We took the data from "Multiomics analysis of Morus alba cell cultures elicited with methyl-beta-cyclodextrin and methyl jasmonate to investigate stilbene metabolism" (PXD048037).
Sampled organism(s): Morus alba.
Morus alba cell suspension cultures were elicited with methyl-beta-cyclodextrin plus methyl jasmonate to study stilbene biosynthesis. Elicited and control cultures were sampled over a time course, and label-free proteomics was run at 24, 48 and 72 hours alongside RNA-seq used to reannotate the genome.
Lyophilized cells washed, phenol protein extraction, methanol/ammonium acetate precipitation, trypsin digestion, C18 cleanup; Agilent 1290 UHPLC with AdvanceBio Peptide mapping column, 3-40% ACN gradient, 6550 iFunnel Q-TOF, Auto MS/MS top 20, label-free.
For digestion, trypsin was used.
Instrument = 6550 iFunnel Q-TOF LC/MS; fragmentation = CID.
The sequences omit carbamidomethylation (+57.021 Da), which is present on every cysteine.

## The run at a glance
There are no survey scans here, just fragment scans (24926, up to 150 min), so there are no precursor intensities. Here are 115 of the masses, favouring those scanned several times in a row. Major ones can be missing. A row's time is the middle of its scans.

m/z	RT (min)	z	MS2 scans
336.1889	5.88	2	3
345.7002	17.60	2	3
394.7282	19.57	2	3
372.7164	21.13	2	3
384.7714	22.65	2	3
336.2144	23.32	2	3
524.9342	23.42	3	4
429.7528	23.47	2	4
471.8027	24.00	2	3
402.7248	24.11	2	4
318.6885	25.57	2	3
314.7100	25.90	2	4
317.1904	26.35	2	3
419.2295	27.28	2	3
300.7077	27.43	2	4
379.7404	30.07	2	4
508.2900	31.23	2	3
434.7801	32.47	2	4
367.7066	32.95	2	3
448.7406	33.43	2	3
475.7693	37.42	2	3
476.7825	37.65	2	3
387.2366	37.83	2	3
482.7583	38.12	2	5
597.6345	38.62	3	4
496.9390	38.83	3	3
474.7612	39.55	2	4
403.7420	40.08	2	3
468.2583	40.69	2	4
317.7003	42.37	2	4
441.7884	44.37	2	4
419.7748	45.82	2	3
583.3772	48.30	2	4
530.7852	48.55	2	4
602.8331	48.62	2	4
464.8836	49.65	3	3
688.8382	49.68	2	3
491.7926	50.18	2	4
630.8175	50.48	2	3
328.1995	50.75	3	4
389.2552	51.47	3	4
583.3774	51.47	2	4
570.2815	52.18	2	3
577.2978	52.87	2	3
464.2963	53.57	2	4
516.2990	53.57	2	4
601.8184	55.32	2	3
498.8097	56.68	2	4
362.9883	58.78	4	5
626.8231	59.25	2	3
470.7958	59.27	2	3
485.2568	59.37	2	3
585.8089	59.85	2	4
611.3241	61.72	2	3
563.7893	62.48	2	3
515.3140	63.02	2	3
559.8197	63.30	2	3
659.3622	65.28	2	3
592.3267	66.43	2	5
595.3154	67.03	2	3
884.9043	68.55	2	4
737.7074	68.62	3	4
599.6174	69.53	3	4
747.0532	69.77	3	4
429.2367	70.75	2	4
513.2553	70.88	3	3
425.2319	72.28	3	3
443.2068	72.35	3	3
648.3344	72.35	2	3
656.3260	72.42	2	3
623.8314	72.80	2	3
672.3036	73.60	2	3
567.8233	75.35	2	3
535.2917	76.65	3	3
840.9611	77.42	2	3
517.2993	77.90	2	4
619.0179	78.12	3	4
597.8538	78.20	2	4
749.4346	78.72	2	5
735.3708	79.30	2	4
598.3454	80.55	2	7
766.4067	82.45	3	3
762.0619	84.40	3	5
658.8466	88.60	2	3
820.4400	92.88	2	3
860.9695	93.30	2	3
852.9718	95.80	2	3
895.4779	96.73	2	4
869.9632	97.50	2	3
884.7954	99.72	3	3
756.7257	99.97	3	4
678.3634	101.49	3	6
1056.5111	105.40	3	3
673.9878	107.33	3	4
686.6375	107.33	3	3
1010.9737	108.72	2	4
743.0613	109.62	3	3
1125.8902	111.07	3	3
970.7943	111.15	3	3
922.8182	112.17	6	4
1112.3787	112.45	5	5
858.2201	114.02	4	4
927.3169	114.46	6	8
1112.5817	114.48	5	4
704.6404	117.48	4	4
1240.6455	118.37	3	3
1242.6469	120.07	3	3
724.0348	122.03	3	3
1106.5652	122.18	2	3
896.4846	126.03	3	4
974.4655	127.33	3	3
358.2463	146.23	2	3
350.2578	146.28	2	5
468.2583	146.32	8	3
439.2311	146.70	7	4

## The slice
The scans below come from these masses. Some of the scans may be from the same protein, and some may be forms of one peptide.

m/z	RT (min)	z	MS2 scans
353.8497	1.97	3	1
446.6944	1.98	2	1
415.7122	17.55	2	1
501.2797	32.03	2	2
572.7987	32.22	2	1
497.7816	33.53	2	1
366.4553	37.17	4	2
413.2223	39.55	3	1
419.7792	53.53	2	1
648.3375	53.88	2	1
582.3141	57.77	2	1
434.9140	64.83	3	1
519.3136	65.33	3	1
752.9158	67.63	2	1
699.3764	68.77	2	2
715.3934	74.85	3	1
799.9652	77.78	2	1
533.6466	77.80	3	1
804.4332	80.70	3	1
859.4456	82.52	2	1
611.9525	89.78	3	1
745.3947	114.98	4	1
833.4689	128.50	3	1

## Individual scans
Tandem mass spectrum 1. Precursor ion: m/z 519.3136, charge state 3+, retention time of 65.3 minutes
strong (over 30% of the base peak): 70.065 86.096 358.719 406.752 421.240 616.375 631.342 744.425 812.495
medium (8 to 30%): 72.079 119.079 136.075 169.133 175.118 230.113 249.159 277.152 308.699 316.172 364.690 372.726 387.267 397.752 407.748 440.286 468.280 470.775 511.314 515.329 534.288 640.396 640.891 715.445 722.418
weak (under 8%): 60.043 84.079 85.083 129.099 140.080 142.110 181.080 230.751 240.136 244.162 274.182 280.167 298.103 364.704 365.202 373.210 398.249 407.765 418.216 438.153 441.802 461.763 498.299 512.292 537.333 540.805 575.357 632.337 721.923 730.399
Assigned peaks: Imm-P at 70.07, Imm-V at 72.08, Imm-K-NH3 at 84.08, Imm-L/I at 86.10, Imm-Y at 136.08, y1 at 175.12, int(TQ) at 230.11, a2 at 249.16, y2 at 274.18, b2 at 277.15, b5++ at 316.17, y3 at 387.27, y7-H2O++ at 397.75, y7++ at 406.75, b7++ at 421.24, b8-H2O++ at 461.76, int(KEPI) at 468.28, b8++ at 470.78, y4-NH3 at 498.30, b9-H2O++ at 512.29, y4 at 515.33, b4 at 534.29, y5 at 616.38, b5 at 631.34, y11++ at 640.40, y6 at 715.45, y12++ at 721.92, y12++ iso1 at 722.42, b6 at 744.43, y7 at 812.50
Best match: LYKEPIPVTQLVR
ID confidence: 99%
Source protein: Proteasome subunit alpha type (L484_009634, W9R4F2, Morus notabilis)

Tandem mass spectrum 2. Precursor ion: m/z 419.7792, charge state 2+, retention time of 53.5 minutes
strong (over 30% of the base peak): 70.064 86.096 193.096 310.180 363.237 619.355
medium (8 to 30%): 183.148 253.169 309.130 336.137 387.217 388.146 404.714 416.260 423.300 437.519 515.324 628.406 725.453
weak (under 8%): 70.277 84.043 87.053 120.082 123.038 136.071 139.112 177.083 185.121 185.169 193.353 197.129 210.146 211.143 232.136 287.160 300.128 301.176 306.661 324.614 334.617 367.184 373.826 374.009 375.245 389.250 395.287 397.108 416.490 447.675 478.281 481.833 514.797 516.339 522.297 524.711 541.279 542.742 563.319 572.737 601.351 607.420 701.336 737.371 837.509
Assigned peaks: Imm-P at 70.06, Imm-L/I at 86.10, a2 at 183.15, b2 at 211.14, y2 at 232.14, y7++ at 363.24, y4 at 416.26, b4 at 423.30, y5 at 515.32, b6 at 607.42, y6 at 628.41, y7 at 725.45
Best match: IPLVIAGR
ID confidence: 95%
Source protein: UDP-glucose 4-epimerase (L484_002240, W9RMQ8, Morus notabilis)

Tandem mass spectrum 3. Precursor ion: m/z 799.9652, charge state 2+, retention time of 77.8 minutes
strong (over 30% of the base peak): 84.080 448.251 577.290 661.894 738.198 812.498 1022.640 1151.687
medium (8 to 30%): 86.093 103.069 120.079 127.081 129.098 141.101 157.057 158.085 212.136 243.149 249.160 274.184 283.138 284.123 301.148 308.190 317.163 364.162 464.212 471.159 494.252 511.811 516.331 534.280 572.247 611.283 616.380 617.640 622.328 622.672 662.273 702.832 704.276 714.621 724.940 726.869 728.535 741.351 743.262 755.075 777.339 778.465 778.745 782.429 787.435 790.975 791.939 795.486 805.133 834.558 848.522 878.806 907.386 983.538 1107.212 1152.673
Compared with scan 1, this peptide measures about 43.00 Da heavier. Recurring here: that scan's y2, y5 and y7. Moved by the same mass, divided by the ion's charge: that scan's b4 to 577.29, b6 to 787.44, y11++ to 661.89.
Assigned peaks: a2 at 249.16, y2 at 274.18, b3 at 448.25, int(YK(+43.01)E) at 464.21, b4 at 577.29, y5 at 616.38, y11++ at 661.89, b6 at 787.44, parent-H2O++ at 790.98, y7-NH3 at 795.49, y7 at 812.50, b8 at 983.54, y9 at 1022.64, y10 at 1151.69
Best match: LYK(+43.01)EPIPVTQLVR
ID confidence: 85%
Source protein: Proteasome subunit alpha type (L484_009634, W9R4F2, Morus notabilis)

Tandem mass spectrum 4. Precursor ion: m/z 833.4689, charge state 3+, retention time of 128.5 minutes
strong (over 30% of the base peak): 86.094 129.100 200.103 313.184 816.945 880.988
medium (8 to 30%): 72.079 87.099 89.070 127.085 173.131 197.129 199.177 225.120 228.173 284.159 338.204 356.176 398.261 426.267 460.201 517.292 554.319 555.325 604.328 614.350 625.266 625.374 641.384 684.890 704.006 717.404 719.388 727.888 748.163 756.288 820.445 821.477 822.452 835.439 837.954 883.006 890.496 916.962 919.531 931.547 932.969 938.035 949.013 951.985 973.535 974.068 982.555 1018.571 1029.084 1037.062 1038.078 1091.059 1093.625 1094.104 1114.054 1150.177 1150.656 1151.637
Assigned peaks: Imm-L/I at 86.09, y1-H2O at 129.10, b2 at 200.10, b3 at 313.18, b4 at 426.27, y5 at 517.29, b5 at 554.32, y6 at 604.33, b6 at 625.37, y7 at 717.40, y17++ at 880.99, b17-NH3++ at 883.01, y9 at 931.55, b19-H2O++ at 982.56, y10 at 1018.57, y20++ at 1037.06, y21++ at 1093.63, y22++ at 1150.18
Best match: AQLLQALSDGKLELSTLLSALGEK
ID confidence: 90%
Source protein: 65-kDa microtubule-associated protein 1 (L484_012448, W9R8X5, Morus notabilis)

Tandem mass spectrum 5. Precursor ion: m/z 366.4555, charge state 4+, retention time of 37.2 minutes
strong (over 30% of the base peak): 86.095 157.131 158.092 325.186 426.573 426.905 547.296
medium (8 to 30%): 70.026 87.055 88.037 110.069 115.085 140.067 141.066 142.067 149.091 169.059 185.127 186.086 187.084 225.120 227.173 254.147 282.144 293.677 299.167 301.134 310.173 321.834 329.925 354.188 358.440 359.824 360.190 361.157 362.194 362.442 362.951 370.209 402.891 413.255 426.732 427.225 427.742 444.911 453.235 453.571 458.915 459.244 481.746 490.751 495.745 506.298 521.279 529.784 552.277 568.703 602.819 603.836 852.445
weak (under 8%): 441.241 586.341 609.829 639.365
Assigned peaks: Imm-L/I at 86.10, Imm-N at 87.06, Imm-H at 110.07, a2 at 158.09, b2-NH3 at 169.06, int(AL) at 185.13, b2 at 186.09, int(LI) at 227.17, y4++ at 293.68, parent-NH3++++ at 362.19, parent-NH3++++ iso1 at 362.44, b4 at 370.21, y9+++ at 402.89, y10+++ at 426.57, y6++ at 426.73, y10+++ iso1 at 426.91, y7-H2O++ at 481.75, y7++ at 490.75, y8++ at 547.30, y4 at 586.34, y9++ at 603.84, y10++ at 639.37, y6 at 852.45
Best match: ANALIQHEWRPK
ID confidence: 99%
Source protein: Mitochondrial outer membrane protein porin of 34 kDa (L484_001516, W9QZM5, Morus notabilis)

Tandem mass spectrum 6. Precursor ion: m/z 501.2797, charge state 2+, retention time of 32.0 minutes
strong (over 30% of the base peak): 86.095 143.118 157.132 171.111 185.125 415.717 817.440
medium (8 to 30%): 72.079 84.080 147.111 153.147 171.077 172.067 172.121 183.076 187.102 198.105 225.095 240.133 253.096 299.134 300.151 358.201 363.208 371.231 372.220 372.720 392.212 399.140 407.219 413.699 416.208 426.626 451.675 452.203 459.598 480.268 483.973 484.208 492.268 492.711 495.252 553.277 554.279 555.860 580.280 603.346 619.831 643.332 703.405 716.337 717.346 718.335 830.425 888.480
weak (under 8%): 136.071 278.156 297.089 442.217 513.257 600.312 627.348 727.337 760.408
Assigned peaks: Imm-V at 72.08, Imm-K-NH3 at 84.08, Imm-L/I at 86.10, y1 at 147.11, a2 at 157.13, b2 at 185.13, b3 at 300.15, y3-NH3 at 371.23, parent-H2O++ at 492.27, b5-H2O at 495.25, b5 at 513.26, y5 at 603.35, y7 at 817.44, y8 at 888.48
Best match: LADVNTQLK
ID confidence: 90%
Source protein: Mitochondrial outer membrane protein porin of 34 kDa (L484_001516, W9QZM5, Morus notabilis)

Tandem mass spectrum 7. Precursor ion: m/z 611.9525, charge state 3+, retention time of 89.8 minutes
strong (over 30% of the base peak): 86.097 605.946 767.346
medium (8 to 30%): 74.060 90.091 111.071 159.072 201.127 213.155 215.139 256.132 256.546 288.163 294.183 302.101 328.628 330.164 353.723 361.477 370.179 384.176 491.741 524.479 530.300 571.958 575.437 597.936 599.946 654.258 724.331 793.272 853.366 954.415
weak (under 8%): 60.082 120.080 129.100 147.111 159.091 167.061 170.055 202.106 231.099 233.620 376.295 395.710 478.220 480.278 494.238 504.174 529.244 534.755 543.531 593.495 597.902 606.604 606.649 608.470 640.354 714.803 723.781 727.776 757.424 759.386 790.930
Assigned peaks: none
Best match: no confident match

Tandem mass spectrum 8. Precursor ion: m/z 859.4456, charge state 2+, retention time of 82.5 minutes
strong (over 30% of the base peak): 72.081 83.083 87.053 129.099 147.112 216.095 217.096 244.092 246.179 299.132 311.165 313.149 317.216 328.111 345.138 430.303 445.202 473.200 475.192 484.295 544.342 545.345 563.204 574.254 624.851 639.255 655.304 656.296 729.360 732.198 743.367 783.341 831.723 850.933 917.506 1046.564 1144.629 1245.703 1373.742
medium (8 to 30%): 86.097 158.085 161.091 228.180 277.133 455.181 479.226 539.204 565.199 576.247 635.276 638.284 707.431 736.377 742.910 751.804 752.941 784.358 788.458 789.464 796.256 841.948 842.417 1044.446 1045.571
Assigned peaks: Imm-V at 72.08, Imm-L/I at 86.10, y1 at 147.11, b2 at 216.10, int(NE) at 244.09, y2 at 246.18, y3 at 317.22, b3-NH3 at 328.11, b3 at 345.14, y4 at 430.30, a4 at 445.20, b4-H2O at 455.18, b4 at 473.20, y5 at 544.34, b5 at 574.25, b6-H2O at 655.30, b6-NH3 at 656.30, y13-NH3++ at 743.37, b7-NH3 at 784.36, y7 at 788.46, parent-NH3++ at 850.93, y8 at 917.51, b9-NH3 at 1044.45, y9 at 1045.57, y10 at 1144.63, y11 at 1245.70, y12 at 1373.74
Best match: TNEQTVQEMLNLAVK
ID confidence: 99%
Source protein: 26S proteasome non-ATPase regulatory subunit 14 (L484_003377, W9R085, Morus notabilis)

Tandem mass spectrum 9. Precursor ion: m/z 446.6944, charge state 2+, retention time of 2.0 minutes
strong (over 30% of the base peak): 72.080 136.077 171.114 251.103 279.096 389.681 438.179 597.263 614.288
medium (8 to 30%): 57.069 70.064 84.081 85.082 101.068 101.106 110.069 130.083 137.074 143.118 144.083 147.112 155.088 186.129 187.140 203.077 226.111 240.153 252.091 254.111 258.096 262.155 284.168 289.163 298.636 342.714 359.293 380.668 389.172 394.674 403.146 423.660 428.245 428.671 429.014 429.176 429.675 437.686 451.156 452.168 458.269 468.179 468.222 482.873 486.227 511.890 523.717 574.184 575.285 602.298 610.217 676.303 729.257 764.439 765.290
Assigned peaks: Imm-K-NH3 at 84.08, Imm-K at 101.11, Imm-H at 110.07, y1-NH3 at 130.08, Imm-Y at 136.08, y1 at 147.11, a2 at 251.10, b2 at 279.10, y2 at 284.17, y5-H2O++ at 298.64, y6-NH3++ at 380.67, y6++ at 389.17, parent-H2O++ at 437.69, parent-NH3++ at 438.18, int(QSDH) at 468.18, y4-H2O at 468.22, y4 at 486.23, y5-NH3 at 597.26, y5 at 614.29
Best match: DYQSDHK
ID confidence: 95%
Source protein: Mitochondrial outer membrane protein porin of 34 kDa (L484_001516, W9QZM5, Morus notabilis)

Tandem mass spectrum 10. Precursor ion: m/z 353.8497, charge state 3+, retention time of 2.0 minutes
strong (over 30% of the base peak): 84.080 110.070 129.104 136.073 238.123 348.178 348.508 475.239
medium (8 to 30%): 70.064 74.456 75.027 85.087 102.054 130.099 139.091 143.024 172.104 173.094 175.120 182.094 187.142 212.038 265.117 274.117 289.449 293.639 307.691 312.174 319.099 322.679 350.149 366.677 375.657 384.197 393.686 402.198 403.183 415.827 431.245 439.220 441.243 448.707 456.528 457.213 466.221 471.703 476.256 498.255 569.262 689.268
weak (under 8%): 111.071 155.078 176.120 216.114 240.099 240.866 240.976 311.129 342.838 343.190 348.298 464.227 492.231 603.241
Assigned peaks: Imm-K-NH3 at 84.08, Imm-E at 102.05, Imm-H at 110.07, y1 at 175.12, y3++ at 238.12, y4-NH3++ at 293.64, y2 at 312.17, parent-NH3+++ at 348.18, y5++ at 366.68, y6-NH3++ at 393.69, y6++ at 402.20, y7-H2O++ at 457.21, y7++ at 466.22, y3 at 475.24
Best match: KQAEQYHR
ID confidence: 99%
Source protein: Proteasome subunit alpha type (L484_009634, W9R4F2, Morus notabilis)

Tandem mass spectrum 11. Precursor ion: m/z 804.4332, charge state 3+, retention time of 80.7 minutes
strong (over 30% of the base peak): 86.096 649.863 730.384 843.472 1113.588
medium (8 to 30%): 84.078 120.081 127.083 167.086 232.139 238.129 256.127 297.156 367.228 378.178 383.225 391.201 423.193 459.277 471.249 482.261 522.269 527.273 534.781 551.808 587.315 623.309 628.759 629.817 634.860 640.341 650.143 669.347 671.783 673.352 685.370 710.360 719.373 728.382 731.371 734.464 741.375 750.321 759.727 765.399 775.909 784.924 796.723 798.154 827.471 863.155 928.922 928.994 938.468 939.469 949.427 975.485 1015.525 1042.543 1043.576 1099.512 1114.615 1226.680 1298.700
Assigned peaks: Imm-L/I at 86.10, Imm-F at 120.08, y2 at 232.14, int(APS) at 256.13, b4 at 367.23, b5 at 482.26, b13-H2O++ at 640.34, y13++ at 649.86, y6 at 673.35, y14++ at 685.37, b15-H2O++ at 719.37, b15++ at 728.38, y7 at 730.38, b16-H2O++ at 775.91, b16++ at 784.92, y8 at 843.47, b10 at 1042.54, y10 at 1043.58, b11 at 1113.59, y11 at 1114.62, y13 at 1298.70
Best match: APVVDKDAFVAPSASIIGDVQVGR
ID confidence: 90%
Source protein: Gamma carbonic anhydrase 1 (L484_009014, W9RQB8, Morus notabilis)

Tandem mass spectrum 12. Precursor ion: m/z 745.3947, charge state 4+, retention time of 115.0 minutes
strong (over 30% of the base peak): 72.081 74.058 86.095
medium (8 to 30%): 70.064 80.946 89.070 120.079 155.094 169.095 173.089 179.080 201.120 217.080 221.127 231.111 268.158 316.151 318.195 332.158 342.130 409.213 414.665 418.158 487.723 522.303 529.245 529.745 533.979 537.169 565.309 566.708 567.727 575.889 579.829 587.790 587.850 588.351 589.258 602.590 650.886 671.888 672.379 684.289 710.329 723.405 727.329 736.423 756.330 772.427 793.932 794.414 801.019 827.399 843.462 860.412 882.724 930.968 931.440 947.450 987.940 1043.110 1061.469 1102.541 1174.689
Assigned peaks: Imm-P at 70.06, Imm-V at 72.08, Imm-T at 74.06, Imm-L/I at 86.10, Imm-F at 120.08, int(PA) at 169.10, int(DT) at 217.08, b3 at 316.15, y5++ at 318.20, int(DEP) at 342.13, y3 at 409.21, int(DTNS) at 418.16, y4 at 522.30, y10++ at 587.85, y10++ iso1 at 588.35, y12++ at 671.89, b7-NH3 at 727.33, y6 at 736.42, y14++ at 793.93, y15++ at 843.46, y10 at 1174.69
Best match: VDTNSNLFTTVTVDEPAPGLK(+43.01)TILSFR
ID confidence: 30%
Source protein: Mitochondrial outer membrane protein porin of 34 kDa (L484_001516, W9QZM5, Morus notabilis), if the peptide is right

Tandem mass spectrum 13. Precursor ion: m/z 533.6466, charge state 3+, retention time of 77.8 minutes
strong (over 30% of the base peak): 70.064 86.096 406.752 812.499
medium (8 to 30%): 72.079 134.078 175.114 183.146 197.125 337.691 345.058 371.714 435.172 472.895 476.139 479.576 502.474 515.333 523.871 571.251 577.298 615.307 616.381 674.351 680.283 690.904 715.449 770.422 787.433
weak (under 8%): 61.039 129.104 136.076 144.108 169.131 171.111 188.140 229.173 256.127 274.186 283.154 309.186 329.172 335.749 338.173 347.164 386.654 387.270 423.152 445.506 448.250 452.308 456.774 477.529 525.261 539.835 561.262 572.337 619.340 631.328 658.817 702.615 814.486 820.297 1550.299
Assigned peaks: Imm-P at 70.06, Imm-V at 72.08, Imm-L/I at 86.10, a1 at 129.10, Imm-Y at 136.08, y2 at 274.19, b5-NH3++ at 329.17, y3 at 387.27, y7++ at 406.75, b3 at 448.25, y4 at 515.33, b4 at 577.30, y5 at 616.38, b5 at 674.35, y6 at 715.45, b6-NH3 at 770.42, b6 at 787.43, y7 at 812.50
Best match: (+43.01)-LYKEPIPVTQLVR
ID confidence: 40%
Also possible: LYK(+43.01)EPIPVTQLVR (prob. 40%)
Localization is not certain.
Source protein: Proteasome subunit alpha type (L484_009634, W9R4F2, Morus notabilis)

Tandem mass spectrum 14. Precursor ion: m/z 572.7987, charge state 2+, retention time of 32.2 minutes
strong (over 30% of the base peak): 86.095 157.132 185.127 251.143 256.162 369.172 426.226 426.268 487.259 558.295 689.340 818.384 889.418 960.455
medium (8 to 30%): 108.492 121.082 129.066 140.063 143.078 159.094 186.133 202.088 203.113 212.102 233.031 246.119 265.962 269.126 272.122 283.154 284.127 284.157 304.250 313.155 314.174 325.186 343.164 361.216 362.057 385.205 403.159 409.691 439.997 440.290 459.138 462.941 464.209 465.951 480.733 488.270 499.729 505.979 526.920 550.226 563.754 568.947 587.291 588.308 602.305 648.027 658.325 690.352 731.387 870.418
Assigned peaks: Imm-L/I at 86.10, a2 at 157.13, b2 at 185.13, int(PN) at 212.10, b3 at 256.16, int(AAE) at 272.12, int(LAAE) at 385.21, y7++ at 409.69, y9++ at 480.73, y4 at 487.26, y5 at 558.30, b6 at 587.29, b7 at 658.33, y6 at 689.34, y7 at 818.38, y8 at 889.42, y9 at 960.46
Best match: ALAAEMAPNTR
ID confidence: 90%
Source protein: Dehydrogenase/reductase SDR family member 4 (L484_013612, W9QX41, Morus notabilis)

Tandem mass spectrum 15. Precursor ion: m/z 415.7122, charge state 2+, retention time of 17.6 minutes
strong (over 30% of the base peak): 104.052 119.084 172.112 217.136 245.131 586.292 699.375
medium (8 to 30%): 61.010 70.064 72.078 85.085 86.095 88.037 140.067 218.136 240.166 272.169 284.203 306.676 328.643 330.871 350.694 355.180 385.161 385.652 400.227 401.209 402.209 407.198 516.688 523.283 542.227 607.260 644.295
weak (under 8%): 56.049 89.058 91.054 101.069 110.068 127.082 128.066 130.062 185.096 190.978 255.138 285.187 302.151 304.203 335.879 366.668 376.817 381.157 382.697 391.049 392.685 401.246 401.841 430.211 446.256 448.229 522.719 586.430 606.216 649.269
Assigned peaks: Imm-P at 70.06, Imm-L/I at 86.10, Imm-Q at 101.07, Imm-M at 104.05, a2 at 217.14, b2 at 245.13, y2 at 272.17, b3 at 302.15, y3 at 401.21, parent-NH3++ at 407.20, b4 at 430.21, b5-NH3 at 542.23, y5 at 586.29, y6 at 699.38
Best match: MLGQEPR
ID confidence: 90%
Source protein: 26S proteasome non-ATPase regulatory subunit 14 (L484_003377, W9R085, Morus notabilis)

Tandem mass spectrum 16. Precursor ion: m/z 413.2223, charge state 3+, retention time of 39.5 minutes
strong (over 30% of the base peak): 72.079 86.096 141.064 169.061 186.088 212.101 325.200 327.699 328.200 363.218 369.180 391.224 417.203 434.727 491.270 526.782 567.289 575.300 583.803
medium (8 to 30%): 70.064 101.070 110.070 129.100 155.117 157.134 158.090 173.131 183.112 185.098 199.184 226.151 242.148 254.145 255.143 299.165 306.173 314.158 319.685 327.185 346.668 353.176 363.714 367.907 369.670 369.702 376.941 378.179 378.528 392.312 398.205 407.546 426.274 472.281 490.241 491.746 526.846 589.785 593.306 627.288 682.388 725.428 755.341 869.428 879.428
Relative to scan 5, this peptide measures about 225.15 Da lighter. The peaks in common include that scan's b2. Shifted by that mass, divided by the ion's charge: that scan's y6 to 627.29 (y4 here), y6++ to 314.16 (y4++ here), y7++ to 378.18 (y5++ here), y8++ to 434.73 (y6++ here), y9++ to 491.27 (y7++ here).
Assigned peaks: Imm-L/I at 86.10, Imm-Q at 101.07, Imm-H at 110.07, a2 at 158.09, b2-NH3 at 169.06, b2 at 186.09, y4++ at 314.16, b4-NH3 at 353.18, y5-H2O++ at 369.18, y5-NH3++ at 369.67, y5++ at 378.18, parent-NH3+++ at 407.55, int(ALIQ) at 426.27, y6++ at 434.73, y3 at 490.24, y7++ at 491.27, y8++ at 526.78, y9-NH3++ at 575.30, y9++ at 583.80, y4 at 627.29
Best match: ANALIQHEWR
ID confidence: 99%
Source protein: Mitochondrial outer membrane protein porin of 34 kDa (L484_001516, W9QZM5, Morus notabilis)

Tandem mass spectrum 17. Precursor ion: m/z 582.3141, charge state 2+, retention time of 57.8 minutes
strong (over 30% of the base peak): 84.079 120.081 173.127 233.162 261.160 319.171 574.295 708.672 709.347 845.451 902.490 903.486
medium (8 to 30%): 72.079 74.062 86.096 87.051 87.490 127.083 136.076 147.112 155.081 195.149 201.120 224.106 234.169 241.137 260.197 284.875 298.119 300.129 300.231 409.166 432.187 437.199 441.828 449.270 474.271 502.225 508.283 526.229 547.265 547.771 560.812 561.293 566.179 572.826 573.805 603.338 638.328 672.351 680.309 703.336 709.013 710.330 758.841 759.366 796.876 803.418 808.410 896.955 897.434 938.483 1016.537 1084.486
Assigned peaks: none
Best match: unknown

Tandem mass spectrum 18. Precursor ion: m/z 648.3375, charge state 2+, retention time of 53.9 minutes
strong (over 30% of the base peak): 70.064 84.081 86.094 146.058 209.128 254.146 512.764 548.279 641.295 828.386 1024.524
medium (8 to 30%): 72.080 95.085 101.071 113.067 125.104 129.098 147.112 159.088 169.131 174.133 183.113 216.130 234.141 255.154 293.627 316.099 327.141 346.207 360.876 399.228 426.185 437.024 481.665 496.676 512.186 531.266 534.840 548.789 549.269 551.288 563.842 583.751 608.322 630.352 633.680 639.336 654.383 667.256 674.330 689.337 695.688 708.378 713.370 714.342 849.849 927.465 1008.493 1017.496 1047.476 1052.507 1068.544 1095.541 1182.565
Assigned peaks: Imm-P at 70.06, Imm-V at 72.08, Imm-K-NH3 at 84.08, Imm-L/I at 86.09, y1 at 147.11, b2-H2O at 183.11, y2-H2O at 216.13, y2 at 234.14, b3-H2O at 254.15, y9++ at 512.76, y10++ at 548.28, y5 at 551.29, parent-H2O++ at 639.34, y6 at 714.34, y7 at 828.39, y8 at 927.47, y9 at 1024.52, y10 at 1095.54, y11 at 1182.57
Best match: LSAPVNYVSMSK
ID confidence: 99%
Source protein: 65-kDa microtubule-associated protein 1 (L484_012448, W9R8X5, Morus notabilis)

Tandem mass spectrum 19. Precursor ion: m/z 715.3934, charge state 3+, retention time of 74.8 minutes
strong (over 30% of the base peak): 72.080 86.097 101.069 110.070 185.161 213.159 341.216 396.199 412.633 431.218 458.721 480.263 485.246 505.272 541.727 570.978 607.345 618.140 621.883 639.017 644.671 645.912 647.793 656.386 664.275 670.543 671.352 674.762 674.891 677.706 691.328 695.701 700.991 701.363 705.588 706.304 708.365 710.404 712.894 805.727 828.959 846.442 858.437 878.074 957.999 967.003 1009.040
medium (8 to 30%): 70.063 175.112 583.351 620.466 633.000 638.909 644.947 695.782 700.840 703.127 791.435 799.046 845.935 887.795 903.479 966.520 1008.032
Assigned peaks: none
Best match: none found

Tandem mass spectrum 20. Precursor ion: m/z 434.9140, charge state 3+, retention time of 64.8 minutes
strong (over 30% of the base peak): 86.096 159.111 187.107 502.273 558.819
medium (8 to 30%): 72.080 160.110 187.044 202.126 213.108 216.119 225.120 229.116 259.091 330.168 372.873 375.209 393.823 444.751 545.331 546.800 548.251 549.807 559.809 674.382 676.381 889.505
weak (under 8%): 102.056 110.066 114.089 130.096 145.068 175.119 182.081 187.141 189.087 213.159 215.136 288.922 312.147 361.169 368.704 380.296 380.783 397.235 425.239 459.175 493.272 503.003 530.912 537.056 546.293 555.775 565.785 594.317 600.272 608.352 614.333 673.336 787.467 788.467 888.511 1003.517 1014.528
Assigned peaks: Imm-V at 72.08, Imm-L/I at 86.10, Imm-E at 102.06, a2 at 159.11, y1 at 175.12, b2 at 187.11, int(VI) at 213.16, int(ID) at 229.12, int(EE) at 259.09, int(IDT) at 330.17, y8-H2O++ at 493.27, y8++ at 502.27, y9-H2O++ at 549.81, y9++ at 558.82, y10++ at 608.35, y5 at 674.38, y6 at 787.47, y7 at 888.51
Best match: SVIDTIEELKR
ID confidence: 99%
Source protein: 3-hydroxyisobutyryl-CoA hydrolase (L484_020851, W9QGL4, Morus notabilis)

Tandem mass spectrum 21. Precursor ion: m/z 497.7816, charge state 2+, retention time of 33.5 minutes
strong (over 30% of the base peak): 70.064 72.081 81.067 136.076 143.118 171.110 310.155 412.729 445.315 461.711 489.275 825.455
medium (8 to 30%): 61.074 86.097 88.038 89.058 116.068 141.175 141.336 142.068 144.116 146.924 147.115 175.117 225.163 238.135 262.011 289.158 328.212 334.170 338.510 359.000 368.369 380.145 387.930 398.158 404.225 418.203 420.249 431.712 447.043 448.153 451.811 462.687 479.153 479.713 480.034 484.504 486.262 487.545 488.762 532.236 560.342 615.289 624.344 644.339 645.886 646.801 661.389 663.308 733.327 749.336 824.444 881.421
Assigned peaks: Imm-L/I at 86.10, Imm-D at 88.04, Imm-Y at 136.08, a2 at 143.12, y1 at 147.12, b2 at 171.11, b3 at 334.17, int(YTD) at 380.15, y7++ at 412.73, y4 at 445.32, parent-NH3++ at 489.28, b5-H2O at 532.24, y5 at 560.34, y6 at 661.39, y7 at 824.44
Best match: GLYTDIGKK
ID confidence: 95%
Source protein: Mitochondrial outer membrane protein porin of 34 kDa (L484_001516, W9QZM5, Morus notabilis)

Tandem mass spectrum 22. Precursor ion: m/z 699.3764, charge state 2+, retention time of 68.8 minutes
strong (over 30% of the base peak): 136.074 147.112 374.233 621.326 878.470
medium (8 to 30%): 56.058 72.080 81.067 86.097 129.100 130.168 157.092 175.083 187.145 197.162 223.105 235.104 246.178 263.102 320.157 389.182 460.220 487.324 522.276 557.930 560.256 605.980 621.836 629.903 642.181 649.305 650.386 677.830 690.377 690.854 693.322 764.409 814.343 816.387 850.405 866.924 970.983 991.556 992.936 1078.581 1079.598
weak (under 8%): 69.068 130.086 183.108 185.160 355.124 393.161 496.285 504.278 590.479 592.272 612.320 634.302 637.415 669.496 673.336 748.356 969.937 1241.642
Assigned peaks: Imm-V at 72.08, Imm-L/I at 86.10, a2 at 129.10, y1-NH3 at 130.09, Imm-Y at 136.07, y1 at 147.11, y2 at 246.18, b3 at 320.16, y3 at 374.23, b4-H2O at 389.18, y4 at 487.32, y8++ at 496.29, int(YLQV) at 504.28, y10-H2O++ at 612.32, y10++ at 621.33, y5 at 650.39, parent-H2O++ at 690.38, parent-NH3++ at 690.85, b7 at 748.36, y7 at 878.47, y8 at 991.56, y9 at 1078.58, y10 at 1241.64
Best match: GVYSLNNYLQVK
ID confidence: 99%
Source protein: aldehyde dehydrogenase (NAD(+)) (L484_014994, W9RMT5, Morus notabilis)

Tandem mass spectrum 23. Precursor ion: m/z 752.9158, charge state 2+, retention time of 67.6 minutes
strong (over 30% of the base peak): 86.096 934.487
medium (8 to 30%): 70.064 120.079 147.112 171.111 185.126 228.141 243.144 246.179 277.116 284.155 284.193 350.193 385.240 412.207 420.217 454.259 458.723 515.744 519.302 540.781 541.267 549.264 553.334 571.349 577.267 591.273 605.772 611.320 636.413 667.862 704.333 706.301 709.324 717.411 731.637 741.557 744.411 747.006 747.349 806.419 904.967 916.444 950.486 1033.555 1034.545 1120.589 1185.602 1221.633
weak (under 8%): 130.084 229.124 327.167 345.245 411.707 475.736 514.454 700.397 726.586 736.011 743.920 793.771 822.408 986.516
Assigned peaks: Imm-L/I at 86.10, y1-NH3 at 130.08, y1 at 147.11, b2 at 171.11, y2 at 246.18, b3 at 284.19, y3 at 345.25, b4 at 385.24, b5-H2O at 454.26, b6-H2O at 553.33, b6 at 571.35, y12++ at 611.32, y13++ at 667.86, parent-H2O++ at 743.92, parent-NH3++ at 744.41, y8 at 806.42, y9 at 934.49, b10 at 986.52, y10 at 1033.56, y11 at 1120.59, y12 at 1221.63
Best match: GLITSVQDTASSVVK
ID confidence: 99%
Source protein: Plastid-lipid-associated protein (L484_014140, W9R965, Morus notabilis)
Probably mixed in: AHAESVNLQFENPLDEDTAR/3 at m/z 752.69, with y5 at 591.27, y6 at 706.30, b7 at 709.32, b8 at 822.41

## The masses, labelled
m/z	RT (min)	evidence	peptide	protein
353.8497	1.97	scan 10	KQAEQYHR	Proteasome subunit alpha type (W9R4F2)
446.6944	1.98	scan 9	DYQSDHK	Mitochondrial outer membrane protein porin of 34 kDa (W9QZM5)
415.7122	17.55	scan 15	MLGQEPR	26S proteasome non-ATPase regulatory subunit 14 (W9R085)
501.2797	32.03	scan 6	LADVNTQLK	Mitochondrial outer membrane protein porin of 34 kDa (W9QZM5)
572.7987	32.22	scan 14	ALAAEMAPNTR	Dehydrogenase/reductase SDR family member 4 (W9QX41)
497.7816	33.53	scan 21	GLYTDIGKK	Mitochondrial outer membrane protein porin of 34 kDa (W9QZM5)
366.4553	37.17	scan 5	ANALIQHEWRPK	Mitochondrial outer membrane protein porin of 34 kDa (W9QZM5)
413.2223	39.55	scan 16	ANALIQHEWR	Mitochondrial outer membrane protein porin of 34 kDa (W9QZM5)
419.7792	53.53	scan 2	IPLVIAGR	UDP-glucose 4-epimerase (W9RMQ8)
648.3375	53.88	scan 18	LSAPVNYVSMSK	65-kDa microtubule-associated protein 1 (W9R8X5)
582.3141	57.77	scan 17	unknown	-
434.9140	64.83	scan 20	SVIDTIEELKR	3-hydroxyisobutyryl-CoA hydrolase (W9QGL4)
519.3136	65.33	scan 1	LYKEPIPVTQLVR	Proteasome subunit alpha type (W9R4F2)
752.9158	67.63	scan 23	GLITSVQDTASSVVK	Plastid-lipid-associated protein (W9R965)
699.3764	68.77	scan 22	GVYSLNNYLQVK	aldehyde dehydrogenase (NAD(+)) (W9RMT5)
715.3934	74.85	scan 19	unknown	-
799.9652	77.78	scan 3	LYK(+43.01)EPIPVTQLVR	Proteasome subunit alpha type (W9R4F2)
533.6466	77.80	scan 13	(+43.01)-LYKEPIPVTQLVR (site uncertain)	Proteasome subunit alpha type (W9R4F2)
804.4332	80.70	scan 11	APVVDKDAFVAPSASIIGDVQVGR	Gamma carbonic anhydrase 1 (W9RQB8)
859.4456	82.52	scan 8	TNEQTVQEMLNLAVK	26S proteasome non-ATPase regulatory subunit 14 (W9R085)
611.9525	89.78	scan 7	unknown	-
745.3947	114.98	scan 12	VDTNSNLFTTVTVDEPAPGLK(+43.01)TILSFR (only a guess)	Mitochondrial outer membrane protein porin of 34 kDa (W9QZM5), if the peptide is right
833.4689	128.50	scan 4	AQLLQALSDGKLELSTLLSALGEK	65-kDa microtubule-associated protein 1 (W9R8X5)

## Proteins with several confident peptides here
- Scans 1, 3, 10 and 13: 2 peptides of Proteasome subunit alpha type (L484_009634, W9R4F2, Morus notabilis). These scans cover residues 92-112 of its 238 residues.
- Scans 4 and 18: 2 peptides of 65-kDa microtubule-associated protein 1 (L484_012448, W9R8X5, Morus notabilis). These scans cover residues 161-184 and 651-662 of its 679 residues.
- Scans 5, 6, 9, 16 and 21: 5 peptides of Mitochondrial outer membrane protein porin of 34 kDa (L484_001516, W9QZM5, Morus notabilis). These scans cover residues 6-14, 22-28, 53-61 and 237-248 of its 276 residues. Scan 12 may belong here too.
- Scans 8 and 15: 2 peptides of 26S proteasome non-ATPase regulatory subunit 14 (L484_003377, W9R085, Morus notabilis). These scans cover residues 170-176 and 241-255 of its 310 residues.